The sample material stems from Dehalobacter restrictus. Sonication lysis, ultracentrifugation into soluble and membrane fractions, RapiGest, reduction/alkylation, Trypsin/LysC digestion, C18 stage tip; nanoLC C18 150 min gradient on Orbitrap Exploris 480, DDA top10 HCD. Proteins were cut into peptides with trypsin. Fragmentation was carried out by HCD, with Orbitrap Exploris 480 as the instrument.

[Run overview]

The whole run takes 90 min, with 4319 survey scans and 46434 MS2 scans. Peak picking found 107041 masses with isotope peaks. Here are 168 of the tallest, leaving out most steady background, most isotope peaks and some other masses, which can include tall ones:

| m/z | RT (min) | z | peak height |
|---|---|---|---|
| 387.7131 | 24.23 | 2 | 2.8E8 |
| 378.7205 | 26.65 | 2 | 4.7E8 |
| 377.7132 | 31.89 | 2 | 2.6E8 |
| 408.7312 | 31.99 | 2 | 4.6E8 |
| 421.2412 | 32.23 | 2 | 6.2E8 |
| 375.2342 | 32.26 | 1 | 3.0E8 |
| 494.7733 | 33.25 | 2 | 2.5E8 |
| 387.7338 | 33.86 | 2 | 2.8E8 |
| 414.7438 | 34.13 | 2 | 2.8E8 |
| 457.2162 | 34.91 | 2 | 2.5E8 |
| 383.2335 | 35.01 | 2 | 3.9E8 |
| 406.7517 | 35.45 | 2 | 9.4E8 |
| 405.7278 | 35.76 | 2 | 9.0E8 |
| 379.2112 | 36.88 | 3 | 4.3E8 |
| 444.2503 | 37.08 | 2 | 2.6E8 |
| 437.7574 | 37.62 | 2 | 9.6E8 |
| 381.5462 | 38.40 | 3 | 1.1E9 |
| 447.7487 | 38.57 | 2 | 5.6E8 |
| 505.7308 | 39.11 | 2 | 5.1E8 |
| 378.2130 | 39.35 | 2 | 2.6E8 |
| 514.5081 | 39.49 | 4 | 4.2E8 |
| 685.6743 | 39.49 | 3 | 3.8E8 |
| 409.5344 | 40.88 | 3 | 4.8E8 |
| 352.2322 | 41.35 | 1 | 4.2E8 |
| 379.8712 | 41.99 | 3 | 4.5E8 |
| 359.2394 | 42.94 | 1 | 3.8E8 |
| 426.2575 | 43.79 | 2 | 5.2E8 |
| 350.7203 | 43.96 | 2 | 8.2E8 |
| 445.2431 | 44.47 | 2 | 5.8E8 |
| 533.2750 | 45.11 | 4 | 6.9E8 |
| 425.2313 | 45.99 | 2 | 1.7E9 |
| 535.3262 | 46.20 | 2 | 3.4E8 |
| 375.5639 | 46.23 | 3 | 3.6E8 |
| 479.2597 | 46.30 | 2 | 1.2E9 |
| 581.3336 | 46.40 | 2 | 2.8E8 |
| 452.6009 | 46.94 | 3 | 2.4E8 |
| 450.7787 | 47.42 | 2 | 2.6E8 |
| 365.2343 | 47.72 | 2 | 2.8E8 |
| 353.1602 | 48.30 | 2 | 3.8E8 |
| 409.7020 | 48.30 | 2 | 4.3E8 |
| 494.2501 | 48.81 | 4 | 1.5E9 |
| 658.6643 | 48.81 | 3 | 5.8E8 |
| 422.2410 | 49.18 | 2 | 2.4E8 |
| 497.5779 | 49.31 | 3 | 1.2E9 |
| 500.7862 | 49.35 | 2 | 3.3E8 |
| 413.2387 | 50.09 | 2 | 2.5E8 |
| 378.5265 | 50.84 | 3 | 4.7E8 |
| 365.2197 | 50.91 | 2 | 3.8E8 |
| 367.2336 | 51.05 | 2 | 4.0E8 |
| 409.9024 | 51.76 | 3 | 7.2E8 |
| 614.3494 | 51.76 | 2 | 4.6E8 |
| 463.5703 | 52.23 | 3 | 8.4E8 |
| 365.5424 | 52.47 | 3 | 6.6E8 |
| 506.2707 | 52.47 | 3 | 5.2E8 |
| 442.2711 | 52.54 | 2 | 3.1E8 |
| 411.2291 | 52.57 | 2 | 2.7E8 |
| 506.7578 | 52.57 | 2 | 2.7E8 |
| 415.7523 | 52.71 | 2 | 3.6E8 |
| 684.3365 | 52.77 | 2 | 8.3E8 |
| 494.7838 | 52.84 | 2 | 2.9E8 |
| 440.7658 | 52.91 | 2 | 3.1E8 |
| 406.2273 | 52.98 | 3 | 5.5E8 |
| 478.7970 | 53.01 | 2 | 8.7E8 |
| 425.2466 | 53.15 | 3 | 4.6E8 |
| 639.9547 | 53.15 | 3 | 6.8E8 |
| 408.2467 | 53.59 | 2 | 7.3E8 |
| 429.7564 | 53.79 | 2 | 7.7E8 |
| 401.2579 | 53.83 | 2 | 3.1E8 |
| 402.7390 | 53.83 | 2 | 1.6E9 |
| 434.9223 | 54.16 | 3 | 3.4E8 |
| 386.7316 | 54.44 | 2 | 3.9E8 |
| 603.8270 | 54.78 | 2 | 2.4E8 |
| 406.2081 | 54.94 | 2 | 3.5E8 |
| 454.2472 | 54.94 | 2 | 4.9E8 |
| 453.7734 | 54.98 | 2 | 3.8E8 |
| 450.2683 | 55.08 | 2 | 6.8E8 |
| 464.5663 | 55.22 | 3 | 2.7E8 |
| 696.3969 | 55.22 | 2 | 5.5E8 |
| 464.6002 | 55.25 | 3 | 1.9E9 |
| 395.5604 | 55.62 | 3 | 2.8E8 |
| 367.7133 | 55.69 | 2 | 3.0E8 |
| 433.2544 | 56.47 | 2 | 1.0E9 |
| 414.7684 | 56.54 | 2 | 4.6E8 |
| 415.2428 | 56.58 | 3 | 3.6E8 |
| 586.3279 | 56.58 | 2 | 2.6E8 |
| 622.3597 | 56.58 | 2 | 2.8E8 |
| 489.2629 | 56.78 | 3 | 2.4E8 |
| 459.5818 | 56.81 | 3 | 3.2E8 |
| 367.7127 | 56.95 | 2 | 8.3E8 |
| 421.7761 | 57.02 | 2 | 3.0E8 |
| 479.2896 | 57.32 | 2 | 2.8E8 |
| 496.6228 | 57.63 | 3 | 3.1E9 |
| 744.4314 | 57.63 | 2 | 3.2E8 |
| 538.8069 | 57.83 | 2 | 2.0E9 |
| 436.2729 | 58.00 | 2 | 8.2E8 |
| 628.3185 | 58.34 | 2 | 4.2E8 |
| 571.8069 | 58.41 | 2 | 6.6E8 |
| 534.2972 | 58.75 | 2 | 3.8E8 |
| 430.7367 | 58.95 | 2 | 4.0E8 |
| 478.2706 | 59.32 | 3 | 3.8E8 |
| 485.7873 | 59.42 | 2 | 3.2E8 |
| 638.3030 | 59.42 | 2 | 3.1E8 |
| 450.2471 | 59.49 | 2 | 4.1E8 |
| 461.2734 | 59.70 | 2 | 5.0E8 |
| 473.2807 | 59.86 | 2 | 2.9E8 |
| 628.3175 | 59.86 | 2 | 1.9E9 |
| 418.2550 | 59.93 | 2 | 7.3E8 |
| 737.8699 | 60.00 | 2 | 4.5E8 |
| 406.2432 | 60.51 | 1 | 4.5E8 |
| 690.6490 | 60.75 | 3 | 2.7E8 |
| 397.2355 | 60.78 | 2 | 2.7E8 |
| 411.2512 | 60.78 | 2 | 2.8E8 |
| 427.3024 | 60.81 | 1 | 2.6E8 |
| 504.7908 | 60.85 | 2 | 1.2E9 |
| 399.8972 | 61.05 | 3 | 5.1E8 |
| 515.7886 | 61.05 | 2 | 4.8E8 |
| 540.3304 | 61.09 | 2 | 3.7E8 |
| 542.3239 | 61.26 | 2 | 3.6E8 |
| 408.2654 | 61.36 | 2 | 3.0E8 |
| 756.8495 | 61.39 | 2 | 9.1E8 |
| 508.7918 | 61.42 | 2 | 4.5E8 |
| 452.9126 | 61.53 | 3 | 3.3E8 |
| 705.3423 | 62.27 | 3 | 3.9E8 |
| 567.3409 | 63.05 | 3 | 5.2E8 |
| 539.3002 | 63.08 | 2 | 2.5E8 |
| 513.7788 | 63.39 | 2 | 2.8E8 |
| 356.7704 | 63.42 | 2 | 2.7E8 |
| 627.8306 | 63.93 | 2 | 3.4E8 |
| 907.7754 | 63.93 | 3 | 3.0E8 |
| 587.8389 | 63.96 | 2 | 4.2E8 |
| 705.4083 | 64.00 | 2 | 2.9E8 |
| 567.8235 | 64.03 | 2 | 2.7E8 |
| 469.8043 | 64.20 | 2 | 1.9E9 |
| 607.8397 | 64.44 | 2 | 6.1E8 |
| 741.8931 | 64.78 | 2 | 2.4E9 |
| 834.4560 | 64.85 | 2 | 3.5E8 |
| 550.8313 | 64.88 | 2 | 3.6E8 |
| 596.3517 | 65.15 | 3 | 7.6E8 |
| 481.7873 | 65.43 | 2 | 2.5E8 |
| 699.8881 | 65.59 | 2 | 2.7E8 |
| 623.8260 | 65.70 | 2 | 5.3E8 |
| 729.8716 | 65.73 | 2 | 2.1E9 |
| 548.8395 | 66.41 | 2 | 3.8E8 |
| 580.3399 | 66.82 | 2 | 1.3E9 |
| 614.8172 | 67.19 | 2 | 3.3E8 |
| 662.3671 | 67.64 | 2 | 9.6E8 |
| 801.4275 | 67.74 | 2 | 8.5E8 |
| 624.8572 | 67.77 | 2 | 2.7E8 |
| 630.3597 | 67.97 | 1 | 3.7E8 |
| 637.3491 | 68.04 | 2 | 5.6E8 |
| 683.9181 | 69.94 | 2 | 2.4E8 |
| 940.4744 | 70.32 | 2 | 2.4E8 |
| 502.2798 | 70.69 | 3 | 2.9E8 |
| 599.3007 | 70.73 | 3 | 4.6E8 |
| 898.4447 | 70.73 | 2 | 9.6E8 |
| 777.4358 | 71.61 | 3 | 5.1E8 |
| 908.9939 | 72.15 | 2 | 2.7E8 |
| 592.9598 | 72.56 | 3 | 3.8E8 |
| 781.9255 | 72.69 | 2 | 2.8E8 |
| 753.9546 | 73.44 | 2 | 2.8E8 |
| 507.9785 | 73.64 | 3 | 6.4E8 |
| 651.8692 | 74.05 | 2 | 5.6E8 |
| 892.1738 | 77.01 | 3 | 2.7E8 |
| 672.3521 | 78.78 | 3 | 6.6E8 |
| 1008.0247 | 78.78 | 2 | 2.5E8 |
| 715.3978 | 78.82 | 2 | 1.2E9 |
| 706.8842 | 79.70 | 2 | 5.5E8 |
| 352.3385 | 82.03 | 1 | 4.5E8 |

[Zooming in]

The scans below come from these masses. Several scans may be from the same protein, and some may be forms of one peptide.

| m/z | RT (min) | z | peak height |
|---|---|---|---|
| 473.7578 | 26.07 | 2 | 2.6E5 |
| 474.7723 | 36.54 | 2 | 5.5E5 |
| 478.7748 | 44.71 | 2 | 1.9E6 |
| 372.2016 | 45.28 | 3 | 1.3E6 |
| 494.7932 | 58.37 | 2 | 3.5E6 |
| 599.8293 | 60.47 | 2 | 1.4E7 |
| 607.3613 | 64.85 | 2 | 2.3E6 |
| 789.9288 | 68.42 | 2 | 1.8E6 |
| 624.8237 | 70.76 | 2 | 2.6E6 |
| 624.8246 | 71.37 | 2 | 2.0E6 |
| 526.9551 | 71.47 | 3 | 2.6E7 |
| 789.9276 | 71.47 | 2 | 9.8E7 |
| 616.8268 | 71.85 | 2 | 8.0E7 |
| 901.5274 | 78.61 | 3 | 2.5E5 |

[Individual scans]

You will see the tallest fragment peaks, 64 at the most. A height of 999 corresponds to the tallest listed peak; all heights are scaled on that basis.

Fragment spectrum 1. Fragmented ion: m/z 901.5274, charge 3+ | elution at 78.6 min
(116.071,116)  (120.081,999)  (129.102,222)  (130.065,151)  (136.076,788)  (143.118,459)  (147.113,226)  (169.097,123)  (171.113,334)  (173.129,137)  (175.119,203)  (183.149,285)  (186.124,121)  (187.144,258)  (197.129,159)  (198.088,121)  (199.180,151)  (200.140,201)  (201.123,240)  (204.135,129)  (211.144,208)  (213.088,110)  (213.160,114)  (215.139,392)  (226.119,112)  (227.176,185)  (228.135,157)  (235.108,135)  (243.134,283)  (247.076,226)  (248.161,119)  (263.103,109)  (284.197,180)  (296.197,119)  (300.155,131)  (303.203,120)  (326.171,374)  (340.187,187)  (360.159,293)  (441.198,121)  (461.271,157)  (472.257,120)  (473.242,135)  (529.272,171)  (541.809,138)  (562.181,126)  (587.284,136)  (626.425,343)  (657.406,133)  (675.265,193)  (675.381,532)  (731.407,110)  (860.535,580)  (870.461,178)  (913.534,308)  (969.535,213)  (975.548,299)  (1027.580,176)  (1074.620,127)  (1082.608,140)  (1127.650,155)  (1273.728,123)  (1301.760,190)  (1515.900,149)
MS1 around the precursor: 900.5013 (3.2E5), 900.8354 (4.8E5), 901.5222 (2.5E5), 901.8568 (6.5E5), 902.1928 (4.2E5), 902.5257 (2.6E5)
Matched peaks: no assignments
Peptide candidates: no reliable match

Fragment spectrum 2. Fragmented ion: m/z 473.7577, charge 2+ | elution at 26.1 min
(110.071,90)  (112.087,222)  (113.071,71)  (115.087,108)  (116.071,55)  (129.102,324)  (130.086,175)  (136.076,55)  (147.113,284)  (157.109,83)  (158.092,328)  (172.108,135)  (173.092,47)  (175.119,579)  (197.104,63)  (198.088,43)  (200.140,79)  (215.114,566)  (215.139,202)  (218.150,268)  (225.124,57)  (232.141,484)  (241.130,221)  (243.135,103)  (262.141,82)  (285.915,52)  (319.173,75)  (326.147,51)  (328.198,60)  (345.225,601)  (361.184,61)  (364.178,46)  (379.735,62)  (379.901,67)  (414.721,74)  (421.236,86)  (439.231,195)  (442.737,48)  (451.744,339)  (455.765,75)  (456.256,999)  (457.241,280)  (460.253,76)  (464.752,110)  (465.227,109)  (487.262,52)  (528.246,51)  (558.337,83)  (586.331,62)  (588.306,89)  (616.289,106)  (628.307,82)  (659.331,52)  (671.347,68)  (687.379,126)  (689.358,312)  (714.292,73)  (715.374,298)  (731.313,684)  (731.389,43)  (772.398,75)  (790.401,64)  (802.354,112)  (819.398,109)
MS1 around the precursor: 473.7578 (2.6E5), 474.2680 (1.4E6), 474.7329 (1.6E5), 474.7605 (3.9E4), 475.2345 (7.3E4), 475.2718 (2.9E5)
Matched peaks:
112.087 immonium R-NH3
157.109 y1-H2O
158.092 y1-NH3
175.119 y1
215.114 y2-NH3
232.141 y2
241.130 b2-NH3
361.184 y3
414.721 y7-NH3(2+)
460.253 y4
464.752 prec-H2O(2+)
487.262 b4
558.337 a5
586.331 b5
588.306 y5
671.347 y6-H2O
687.379 a6
689.358 y6
715.374 b6
772.398 b7
Peptide candidates:
  TRTQVEGR	very strong, 99%
Protein: Cobyric acid synthase (cobQ, A0A857DH41)

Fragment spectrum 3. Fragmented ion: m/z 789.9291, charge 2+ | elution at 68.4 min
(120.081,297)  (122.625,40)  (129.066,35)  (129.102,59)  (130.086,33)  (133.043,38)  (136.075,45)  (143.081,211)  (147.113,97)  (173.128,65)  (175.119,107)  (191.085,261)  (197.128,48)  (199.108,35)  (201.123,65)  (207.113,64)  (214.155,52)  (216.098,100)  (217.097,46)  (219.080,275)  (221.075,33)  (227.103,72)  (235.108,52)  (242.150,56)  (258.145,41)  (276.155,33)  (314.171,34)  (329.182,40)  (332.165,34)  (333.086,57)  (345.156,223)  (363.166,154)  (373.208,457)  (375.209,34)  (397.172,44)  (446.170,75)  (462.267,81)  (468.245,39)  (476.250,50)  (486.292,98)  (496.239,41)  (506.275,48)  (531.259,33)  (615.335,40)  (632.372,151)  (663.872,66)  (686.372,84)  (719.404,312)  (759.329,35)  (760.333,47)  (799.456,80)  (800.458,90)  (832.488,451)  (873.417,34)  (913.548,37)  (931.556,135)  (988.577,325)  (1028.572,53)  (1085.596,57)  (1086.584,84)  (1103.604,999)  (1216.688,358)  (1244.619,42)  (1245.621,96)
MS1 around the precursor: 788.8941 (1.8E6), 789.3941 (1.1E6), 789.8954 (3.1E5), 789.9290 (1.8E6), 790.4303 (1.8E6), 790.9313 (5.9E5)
Matched peaks:
120.081 immonium F
173.128 internal-LS-CO
175.119 y1
201.123 internal-LS
207.113 a2
214.155 internal-QL-CO
216.098 internal-SQ
217.097 b2-H2O
235.108 b2
242.150 internal-QL
258.145 internal-LSG
329.182 internal-SQL
345.156 b3-H2O
363.166 b3
462.267 y4
476.250 b4
632.372 y6
663.872 y13-H2O(2+)
719.404 y7
832.488 y8
913.548 y9-H2O
931.556 y9
988.577 y10
1085.596 y11-H2O
1086.584 y11-NH3
1103.604 y11
1216.688 y12
Peptide candidates:
  FSQLDGVLSGLSSIR	very strong, 99%
Protein: Cobyric acid synthase (cobQ, A0A857DH41)

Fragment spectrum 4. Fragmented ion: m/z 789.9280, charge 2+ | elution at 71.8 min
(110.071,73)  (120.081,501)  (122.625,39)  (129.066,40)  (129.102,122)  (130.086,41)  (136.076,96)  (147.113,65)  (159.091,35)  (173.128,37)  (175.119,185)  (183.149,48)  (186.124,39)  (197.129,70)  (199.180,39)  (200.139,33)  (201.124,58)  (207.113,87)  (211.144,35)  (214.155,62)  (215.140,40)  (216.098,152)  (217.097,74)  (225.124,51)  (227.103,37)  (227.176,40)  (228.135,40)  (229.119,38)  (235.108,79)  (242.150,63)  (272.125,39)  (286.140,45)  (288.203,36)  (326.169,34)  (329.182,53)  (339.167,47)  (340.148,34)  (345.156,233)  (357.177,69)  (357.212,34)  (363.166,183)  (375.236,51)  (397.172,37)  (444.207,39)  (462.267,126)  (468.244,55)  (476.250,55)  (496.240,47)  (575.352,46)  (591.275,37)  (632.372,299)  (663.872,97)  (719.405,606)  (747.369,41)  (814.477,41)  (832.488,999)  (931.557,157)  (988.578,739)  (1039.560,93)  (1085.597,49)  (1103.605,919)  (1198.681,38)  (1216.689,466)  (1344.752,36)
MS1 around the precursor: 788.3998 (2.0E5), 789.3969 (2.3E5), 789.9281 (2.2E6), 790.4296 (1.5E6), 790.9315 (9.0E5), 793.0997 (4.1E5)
The same precursor as scan 3, but 3 min later. Recurring here: that scan's y4, y6, y7, y8, y9, y10, y11 and y12.
Matched peaks:
120.081 immonium F
173.128 internal-LS-CO
175.119 y1
201.124 internal-LS
207.113 a2
214.155 internal-QL-CO
216.098 internal-SQ
217.097 b2-H2O
229.119 internal-LD
235.108 b2
242.150 internal-QL
272.125 internal-DGV
286.140 internal-LDG
288.203 y2
329.182 internal-SQL
345.156 b3-H2O
357.177 internal-QLD
357.212 internal-GVLS
363.166 b3
375.236 y3
444.207 internal-SQLD
462.267 y4
476.250 b4
575.352 y5
591.275 b5
632.372 y6
663.872 y13-H2O(2+)
719.405 y7
747.369 b7
814.477 y8-H2O
832.488 y8
931.557 y9
988.578 y10
1085.597 y11-H2O
1103.605 y11
1198.681 y12-H2O
1216.689 y12
1344.752 y13
Peptide candidates:
  FSQLDGVLSGLSSIR	very strong, 99%
Protein: Cobyric acid synthase (cobQ, A0A857DH41)

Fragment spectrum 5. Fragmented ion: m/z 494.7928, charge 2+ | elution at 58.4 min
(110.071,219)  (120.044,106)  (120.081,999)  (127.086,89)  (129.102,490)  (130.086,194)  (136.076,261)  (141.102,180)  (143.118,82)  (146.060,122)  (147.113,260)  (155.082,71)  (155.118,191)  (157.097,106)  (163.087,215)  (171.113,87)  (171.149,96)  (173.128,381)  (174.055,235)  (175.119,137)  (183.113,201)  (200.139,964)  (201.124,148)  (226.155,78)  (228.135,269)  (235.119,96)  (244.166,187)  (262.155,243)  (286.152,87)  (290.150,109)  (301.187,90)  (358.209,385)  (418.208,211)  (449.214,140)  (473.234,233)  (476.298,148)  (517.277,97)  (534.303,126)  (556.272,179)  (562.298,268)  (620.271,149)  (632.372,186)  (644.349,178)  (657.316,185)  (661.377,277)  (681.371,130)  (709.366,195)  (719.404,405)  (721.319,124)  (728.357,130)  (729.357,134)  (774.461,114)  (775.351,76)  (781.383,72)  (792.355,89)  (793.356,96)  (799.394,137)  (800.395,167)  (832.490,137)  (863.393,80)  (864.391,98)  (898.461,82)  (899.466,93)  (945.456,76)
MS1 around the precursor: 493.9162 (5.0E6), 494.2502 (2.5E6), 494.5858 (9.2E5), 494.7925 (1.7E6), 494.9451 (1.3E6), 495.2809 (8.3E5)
Compared with scan 4, the neutral mass is about 590.27 Da lighter. Shared peaks include that scan's y1, y6, y7 and y8. Moved by the same mass: scan 4's b7 to 157.097 (b2 here).
Matched peaks:
129.102 a2
157.097 b2
175.119 y1
358.209 y3-NH3
632.372 y6
719.404 y7
832.490 y8
Peptide candidates:
  GVLSGLSSIR	moderate, 75%
Protein: Cobyric acid synthase (cobQ, A0A857DH41), if the peptide is right

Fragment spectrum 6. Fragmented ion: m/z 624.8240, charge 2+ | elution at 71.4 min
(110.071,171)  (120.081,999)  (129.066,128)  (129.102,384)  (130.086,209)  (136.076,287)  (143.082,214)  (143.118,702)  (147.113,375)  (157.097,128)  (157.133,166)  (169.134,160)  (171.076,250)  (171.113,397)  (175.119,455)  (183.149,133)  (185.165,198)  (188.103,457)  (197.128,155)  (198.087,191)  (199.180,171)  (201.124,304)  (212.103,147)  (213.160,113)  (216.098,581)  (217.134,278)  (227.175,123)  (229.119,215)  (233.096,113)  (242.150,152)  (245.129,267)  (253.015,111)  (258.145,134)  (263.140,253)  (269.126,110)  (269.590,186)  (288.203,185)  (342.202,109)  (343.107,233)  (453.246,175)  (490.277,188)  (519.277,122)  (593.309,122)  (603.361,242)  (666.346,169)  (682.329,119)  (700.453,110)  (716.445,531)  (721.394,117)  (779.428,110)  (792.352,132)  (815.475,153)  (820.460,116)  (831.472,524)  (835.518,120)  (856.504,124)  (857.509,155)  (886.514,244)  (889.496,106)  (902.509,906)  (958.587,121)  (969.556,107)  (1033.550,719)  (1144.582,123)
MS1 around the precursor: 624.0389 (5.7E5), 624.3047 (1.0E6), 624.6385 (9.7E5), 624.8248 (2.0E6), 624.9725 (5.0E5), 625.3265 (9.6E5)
Matched peaks:
175.119 y1
188.103 a2
198.087 b2-H2O
216.098 b2
288.203 y2
342.202 internal-DLL
490.277 y3
603.361 y4
716.445 y5
831.472 y6
902.509 y7
1033.550 y8
Peptide candidates:
  NTMADLLW[Oxidation]LR	very strong, 99%
Protein: Cobyric acid synthase (cobQ, A0A857DH41)

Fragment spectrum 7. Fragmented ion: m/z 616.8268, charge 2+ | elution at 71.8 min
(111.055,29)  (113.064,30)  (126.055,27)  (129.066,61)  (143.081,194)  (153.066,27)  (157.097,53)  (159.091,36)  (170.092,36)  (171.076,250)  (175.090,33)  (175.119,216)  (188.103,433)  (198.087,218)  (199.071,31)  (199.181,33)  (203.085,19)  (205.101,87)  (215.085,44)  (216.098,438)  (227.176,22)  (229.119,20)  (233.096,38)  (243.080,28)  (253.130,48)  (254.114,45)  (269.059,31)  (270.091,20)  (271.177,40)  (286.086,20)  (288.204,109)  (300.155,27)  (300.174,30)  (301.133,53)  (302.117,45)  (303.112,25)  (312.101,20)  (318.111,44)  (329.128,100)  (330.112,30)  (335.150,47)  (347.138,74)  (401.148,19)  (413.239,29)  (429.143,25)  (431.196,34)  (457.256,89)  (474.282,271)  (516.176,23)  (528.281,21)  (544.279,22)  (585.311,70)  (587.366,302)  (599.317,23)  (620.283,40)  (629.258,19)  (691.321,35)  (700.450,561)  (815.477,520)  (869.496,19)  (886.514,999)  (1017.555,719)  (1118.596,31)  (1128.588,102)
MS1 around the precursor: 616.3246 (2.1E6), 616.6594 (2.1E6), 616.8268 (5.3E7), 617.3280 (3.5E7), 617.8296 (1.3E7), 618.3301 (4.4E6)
Compared with scan 6, the neutral mass is about 15.99 Da lighter. Recurring here: that scan's b2, y1 and y2. Moved by the same mass: scan 6's y3 to 474.282, y4 to 587.366, y5 to 700.450, y6 to 815.477, y7 to 886.514.
Matched peaks:
159.091 immonium W
175.090 internal-MA-CO
175.119 y1
188.103 a2
198.087 b2-H2O
199.071 b2-NH3
199.181 internal-LL-CO
203.085 internal-MA
205.101 internal-TM-CO
215.085 internal-TM-H2O
216.098 b2
227.176 internal-LL
229.119 internal-DL
233.096 internal-TM
271.177 y2-NH3
288.204 y2
300.155 internal-ADL
318.111 internal-MAD
329.128 b3-H2O
330.112 b3-NH3
347.138 b3
401.148 b4-NH3
413.239 internal-ADLL
431.196 internal-MADL
457.256 y3-NH3
474.282 y3
516.176 b5-NH3
528.281 internal-DLLW
587.366 y4
629.258 b6-NH3
700.450 y5
815.477 y6
886.514 y7
1017.555 y8
1118.596 y9
Peptide candidates:
  NTMADLLWLR	very strong, 99%
Protein: Cobyric acid synthase (cobQ, A0A857DH41)

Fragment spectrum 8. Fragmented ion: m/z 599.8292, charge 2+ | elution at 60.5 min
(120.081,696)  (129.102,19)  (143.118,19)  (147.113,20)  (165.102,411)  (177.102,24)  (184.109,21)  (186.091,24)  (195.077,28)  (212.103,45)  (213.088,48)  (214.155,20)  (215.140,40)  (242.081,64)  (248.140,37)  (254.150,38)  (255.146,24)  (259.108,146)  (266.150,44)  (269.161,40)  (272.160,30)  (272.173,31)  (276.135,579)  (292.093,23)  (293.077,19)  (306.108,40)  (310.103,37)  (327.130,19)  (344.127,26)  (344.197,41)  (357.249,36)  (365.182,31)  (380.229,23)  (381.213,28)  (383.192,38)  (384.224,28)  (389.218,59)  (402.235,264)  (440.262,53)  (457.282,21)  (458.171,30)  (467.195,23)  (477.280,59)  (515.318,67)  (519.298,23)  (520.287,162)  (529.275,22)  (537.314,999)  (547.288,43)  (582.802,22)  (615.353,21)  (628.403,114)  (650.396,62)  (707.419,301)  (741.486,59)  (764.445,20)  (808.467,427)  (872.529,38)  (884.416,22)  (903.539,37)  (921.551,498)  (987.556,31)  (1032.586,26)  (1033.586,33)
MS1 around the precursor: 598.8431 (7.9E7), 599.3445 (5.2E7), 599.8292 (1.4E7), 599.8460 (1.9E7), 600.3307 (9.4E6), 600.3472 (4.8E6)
Matched peaks:
129.102 y1-H2O
147.113 y1
184.109 a2
195.077 b2-NH3
212.103 b2
310.103 b3-NH3
327.130 b3
384.224 y4-H2O
402.235 y4
458.171 b4
515.318 y5
628.403 y6
741.486 y7
872.529 y8
987.556 y9
Peptide candidates:
  NPDMIILPGTK	strong, 90%
Protein: Cobyric acid synthase (cobQ, A0A857DH41)
Likely co-fragmented peptide: FQLTGIPPAPR (2+), giving y2 272.173, b2 276.135, b3 389.218, y4 440.262, y5 537.314, b5 547.288, y6 650.396, y7 707.419, y8 808.467, y9 921.551

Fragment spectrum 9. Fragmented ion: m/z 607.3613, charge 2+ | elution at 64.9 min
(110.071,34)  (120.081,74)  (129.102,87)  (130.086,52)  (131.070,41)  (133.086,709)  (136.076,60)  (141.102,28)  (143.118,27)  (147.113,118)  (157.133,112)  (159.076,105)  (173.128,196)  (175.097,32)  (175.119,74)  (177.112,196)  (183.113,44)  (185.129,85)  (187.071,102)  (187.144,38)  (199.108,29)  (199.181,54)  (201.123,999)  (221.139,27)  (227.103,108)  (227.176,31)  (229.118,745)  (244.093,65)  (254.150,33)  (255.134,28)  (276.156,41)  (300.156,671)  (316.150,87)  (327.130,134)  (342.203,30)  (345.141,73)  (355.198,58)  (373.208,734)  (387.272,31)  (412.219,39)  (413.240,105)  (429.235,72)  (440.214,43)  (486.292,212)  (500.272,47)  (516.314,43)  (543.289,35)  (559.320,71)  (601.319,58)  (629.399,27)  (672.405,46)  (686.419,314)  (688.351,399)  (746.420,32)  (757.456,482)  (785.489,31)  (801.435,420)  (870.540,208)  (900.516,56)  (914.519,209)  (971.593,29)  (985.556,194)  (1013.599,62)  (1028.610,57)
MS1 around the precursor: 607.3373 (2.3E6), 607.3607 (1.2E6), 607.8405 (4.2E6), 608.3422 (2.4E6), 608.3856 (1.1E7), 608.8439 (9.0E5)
Matched peaks:
129.102 y1-H2O
130.086 y1-NH3
147.113 y1
173.128 a2
183.113 b2-H2O
201.123 b2
429.235 b4
559.320 y5
672.405 y6
785.489 y7
900.516 y8
1013.599 y9
Peptide candidates:
  TVIDLLGQNIK	very strong, 99%
Protein: Pseudouridine synthase (GQ588_09615, A0A857DJI7)
Likely co-fragmented peptide: DAGTIAGLEVLR (2+), giving y1 175.119, b2 187.071, b3 244.093, b4 345.141, y3 387.272, y4 516.314, y5 629.399, y6 686.419, y7 757.456, y8 870.540, y9 971.593, y10 1028.610

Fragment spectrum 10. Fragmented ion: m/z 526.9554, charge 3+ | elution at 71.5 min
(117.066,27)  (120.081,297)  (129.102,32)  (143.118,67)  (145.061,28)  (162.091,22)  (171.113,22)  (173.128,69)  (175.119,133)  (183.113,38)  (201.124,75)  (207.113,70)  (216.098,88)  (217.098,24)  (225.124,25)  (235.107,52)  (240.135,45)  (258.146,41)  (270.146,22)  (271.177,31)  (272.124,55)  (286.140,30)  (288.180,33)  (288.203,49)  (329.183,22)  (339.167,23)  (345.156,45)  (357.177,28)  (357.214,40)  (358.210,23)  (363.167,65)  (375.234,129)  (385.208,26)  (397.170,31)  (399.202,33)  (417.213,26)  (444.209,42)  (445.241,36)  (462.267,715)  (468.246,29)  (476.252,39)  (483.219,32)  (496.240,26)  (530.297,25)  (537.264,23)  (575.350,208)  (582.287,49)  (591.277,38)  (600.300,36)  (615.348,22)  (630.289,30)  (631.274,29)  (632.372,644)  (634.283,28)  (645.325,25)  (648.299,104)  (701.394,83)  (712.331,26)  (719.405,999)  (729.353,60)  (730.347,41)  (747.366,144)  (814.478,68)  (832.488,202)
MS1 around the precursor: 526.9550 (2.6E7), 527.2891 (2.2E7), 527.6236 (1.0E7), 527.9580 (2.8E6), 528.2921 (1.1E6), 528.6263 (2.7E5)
The same neutral mass as scan 3, in a different charge state, but 3 min later. Shared peaks include scan 3's b2, b3, b4, y1, y4, y6, y7 and y8.
Matched peaks:
117.066 internal-SG-CO
120.081 immonium F
143.118 internal-GL-CO
145.061 internal-SG
171.113 internal-GL
173.128 internal-LS-CO
175.119 y1
183.113 internal-LS-H2O
201.124 internal-LS
207.113 a2
216.098 internal-SQ
217.098 b2-H2O
235.107 b2
240.135 internal-LSG-H2O
258.146 internal-LSG
271.177 y2-NH3
272.124 internal-DGV
286.140 internal-LDG
288.180 y5(2+)
288.203 y2
329.183 internal-SQL
345.156 b3-H2O
357.177 internal-QLD
357.214 internal-GVLS
358.210 y3-NH3
363.167 b3
375.234 y3
385.208 internal-LDGV
444.209 internal-SQLD
445.241 y4-NH3
462.267 y4
476.252 b4
575.350 y5
591.277 b5
615.348 y6-NH3
630.289 b6-H2O
631.274 b6-NH3
632.372 y6
648.299 b6
701.394 y7-H2O
719.405 y7
729.353 b7-H2O
730.347 b7-NH3
747.366 b7
814.478 y8-H2O
832.488 y8
Peptide candidates:
  FSQLDGVLSGLSSIR	very strong, 99%
Protein: Cobyric acid synthase (cobQ, A0A857DH41)

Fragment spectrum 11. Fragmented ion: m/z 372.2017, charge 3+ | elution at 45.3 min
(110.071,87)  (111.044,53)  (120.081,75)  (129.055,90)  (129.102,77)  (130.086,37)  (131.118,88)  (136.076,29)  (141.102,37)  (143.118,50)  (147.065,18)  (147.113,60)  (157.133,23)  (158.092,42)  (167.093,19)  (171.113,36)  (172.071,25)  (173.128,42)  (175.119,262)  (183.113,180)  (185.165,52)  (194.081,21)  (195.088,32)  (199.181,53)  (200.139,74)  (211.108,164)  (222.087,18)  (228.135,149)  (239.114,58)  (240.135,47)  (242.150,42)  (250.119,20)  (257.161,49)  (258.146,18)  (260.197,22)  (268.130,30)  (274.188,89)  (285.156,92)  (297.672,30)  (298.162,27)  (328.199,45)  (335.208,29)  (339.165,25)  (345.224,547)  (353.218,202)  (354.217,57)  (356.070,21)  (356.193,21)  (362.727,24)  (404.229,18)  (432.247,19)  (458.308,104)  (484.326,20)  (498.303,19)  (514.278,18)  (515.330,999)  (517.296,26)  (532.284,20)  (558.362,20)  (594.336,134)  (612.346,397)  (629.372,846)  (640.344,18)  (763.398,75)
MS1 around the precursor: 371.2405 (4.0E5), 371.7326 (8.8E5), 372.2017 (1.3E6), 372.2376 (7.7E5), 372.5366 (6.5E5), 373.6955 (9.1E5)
Matched peaks:
110.071 immonium H
120.081 immonium F
129.102 y1-H2O
130.086 y1-NH3
147.113 y1
258.146 y2-H2O
432.247 y4
763.398 y7
Peptide candidates:
  LTHPSFGVEK	weak, 40%
Protein: Pseudouridine synthase (GQ588_09615, A0A857DJI7), if the peptide is right

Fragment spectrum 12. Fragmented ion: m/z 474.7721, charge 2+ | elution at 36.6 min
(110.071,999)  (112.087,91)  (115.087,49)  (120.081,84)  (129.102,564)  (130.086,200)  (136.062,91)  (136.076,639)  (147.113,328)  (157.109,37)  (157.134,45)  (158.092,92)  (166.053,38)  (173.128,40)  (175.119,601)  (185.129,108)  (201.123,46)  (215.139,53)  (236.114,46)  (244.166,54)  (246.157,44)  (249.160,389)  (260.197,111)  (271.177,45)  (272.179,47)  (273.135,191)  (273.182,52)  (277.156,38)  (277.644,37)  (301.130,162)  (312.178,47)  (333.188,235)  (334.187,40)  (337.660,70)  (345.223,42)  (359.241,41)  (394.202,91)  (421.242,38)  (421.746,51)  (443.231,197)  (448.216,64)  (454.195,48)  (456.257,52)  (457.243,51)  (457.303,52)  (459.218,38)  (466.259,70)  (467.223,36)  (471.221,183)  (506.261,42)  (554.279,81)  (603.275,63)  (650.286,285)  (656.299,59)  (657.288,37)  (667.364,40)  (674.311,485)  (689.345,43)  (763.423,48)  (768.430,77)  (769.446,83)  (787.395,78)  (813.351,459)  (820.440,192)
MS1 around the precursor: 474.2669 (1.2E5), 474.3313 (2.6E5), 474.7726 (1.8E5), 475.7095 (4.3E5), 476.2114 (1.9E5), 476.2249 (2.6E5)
Matched peaks:
129.102 y1-H2O
130.086 y1-NH3
147.113 y1
260.197 y2
466.259 prec-NH3(2+)
689.345 b7
763.423 y7
820.440 y8
Peptide candidates:
  KGLDSTSLK	strong, 90%
Protein: Cobyric acid synthase (cobQ, A0A857DH41)

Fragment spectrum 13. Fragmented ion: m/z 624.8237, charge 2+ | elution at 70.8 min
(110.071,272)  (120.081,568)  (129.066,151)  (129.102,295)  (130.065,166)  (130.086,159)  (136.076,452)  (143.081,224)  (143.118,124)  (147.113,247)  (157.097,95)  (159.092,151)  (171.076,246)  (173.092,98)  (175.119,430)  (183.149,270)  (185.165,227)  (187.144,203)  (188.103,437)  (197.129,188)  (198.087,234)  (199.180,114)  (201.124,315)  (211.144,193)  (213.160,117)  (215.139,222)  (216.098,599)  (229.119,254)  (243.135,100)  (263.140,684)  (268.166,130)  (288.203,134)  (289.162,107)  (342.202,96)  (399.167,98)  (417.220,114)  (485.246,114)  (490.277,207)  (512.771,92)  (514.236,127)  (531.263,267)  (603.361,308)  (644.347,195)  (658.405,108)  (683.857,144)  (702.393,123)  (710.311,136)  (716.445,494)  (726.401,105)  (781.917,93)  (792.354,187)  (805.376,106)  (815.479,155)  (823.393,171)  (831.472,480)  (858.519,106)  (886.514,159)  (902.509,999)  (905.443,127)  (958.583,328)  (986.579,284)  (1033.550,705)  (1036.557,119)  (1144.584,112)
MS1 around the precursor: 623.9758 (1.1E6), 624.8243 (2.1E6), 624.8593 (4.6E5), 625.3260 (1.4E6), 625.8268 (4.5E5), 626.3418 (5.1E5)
Same precursor as scan 6. Shared peaks include scan 6's y1, y2, y3, y4, y5, y6, y7 and y8.
Matched peaks:
159.092 immonium W
175.119 y1
188.103 a2
198.087 b2-H2O
216.098 b2
288.203 y2
342.202 internal-DLL
490.277 y3
603.361 y4
716.445 y5
831.472 y6
902.509 y7
1033.550 y8
Peptide candidates:
  NTMADLLW[Oxidation]LR	very strong, 99%
Protein: Cobyric acid synthase (cobQ, A0A857DH41)

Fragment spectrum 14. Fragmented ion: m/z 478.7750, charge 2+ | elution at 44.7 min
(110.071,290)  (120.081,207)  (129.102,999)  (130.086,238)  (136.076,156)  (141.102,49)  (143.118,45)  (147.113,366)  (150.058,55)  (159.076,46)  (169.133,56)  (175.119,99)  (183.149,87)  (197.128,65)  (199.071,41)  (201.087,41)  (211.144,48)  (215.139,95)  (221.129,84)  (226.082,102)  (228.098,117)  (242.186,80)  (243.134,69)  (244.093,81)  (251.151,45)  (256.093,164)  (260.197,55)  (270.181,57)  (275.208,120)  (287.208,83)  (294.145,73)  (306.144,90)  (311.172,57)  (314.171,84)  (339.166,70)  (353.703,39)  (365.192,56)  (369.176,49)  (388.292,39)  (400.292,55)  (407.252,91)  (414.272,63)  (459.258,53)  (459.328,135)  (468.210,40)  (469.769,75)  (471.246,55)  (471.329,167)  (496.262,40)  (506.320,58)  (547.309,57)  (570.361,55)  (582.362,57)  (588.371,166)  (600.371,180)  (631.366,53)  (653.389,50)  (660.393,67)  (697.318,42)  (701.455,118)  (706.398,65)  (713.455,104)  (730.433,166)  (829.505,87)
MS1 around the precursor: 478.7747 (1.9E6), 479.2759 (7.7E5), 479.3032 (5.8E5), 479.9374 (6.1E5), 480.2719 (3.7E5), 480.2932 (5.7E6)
Matched peaks:
129.102 y1-H2O
130.086 y1-NH3
147.113 y1
199.071 b2
228.098 a3
242.186 y2-H2O
256.093 b3
260.197 y2
314.171 internal-LEA
369.176 b4
388.292 y3
459.328 y4
469.769 prec-H2O(2+)
570.361 y5-H2O
588.371 y5
701.455 y6
Peptide candidates:
  [Gln->pyro-Glu]-QSGLEAKIK	very strong, 99%
Protein: Cobyric acid synthase (cobQ, A0A857DH41)

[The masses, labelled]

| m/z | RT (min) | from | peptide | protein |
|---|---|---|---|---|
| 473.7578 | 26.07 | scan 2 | TRTQVEGR | cobQ |
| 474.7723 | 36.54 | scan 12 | KGLDSTSLK | cobQ |
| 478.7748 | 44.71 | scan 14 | [Gln->pyro-Glu]-QSGLEAKIK | cobQ |
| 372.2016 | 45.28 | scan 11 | LTHPSFGVEK (only a guess) | Pseudouridine synthase (A0A857DJI7), if the peptide is right |
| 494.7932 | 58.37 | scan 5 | GVLSGLSSIR (uncertain) | cobQ, if the peptide is right |
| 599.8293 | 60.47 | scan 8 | NPDMIILPGTK | cobQ |
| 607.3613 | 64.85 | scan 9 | TVIDLLGQNIK | Pseudouridine synthase (A0A857DJI7) |
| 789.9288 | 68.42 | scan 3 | FSQLDGVLSGLSSIR | cobQ |
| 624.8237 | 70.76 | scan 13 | NTMADLLW[Oxidation]LR | cobQ |
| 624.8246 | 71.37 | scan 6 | NTMADLLW[Oxidation]LR | cobQ |
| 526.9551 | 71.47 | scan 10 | FSQLDGVLSGLSSIR | cobQ |
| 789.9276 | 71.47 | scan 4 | FSQLDGVLSGLSSIR | cobQ |
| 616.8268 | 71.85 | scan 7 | NTMADLLWLR | cobQ |
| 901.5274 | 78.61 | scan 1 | unknown | - |

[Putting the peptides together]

- Scans 2, 3, 4, 6, 7, 8, 10, 12, 13 and 14: 6 peptides of Cobyric acid synthase (cobQ, A0A857DH41). These scans cover residues 288-317, 370-392 and 459-467 of its 503 residues. Scan 5 may belong here too.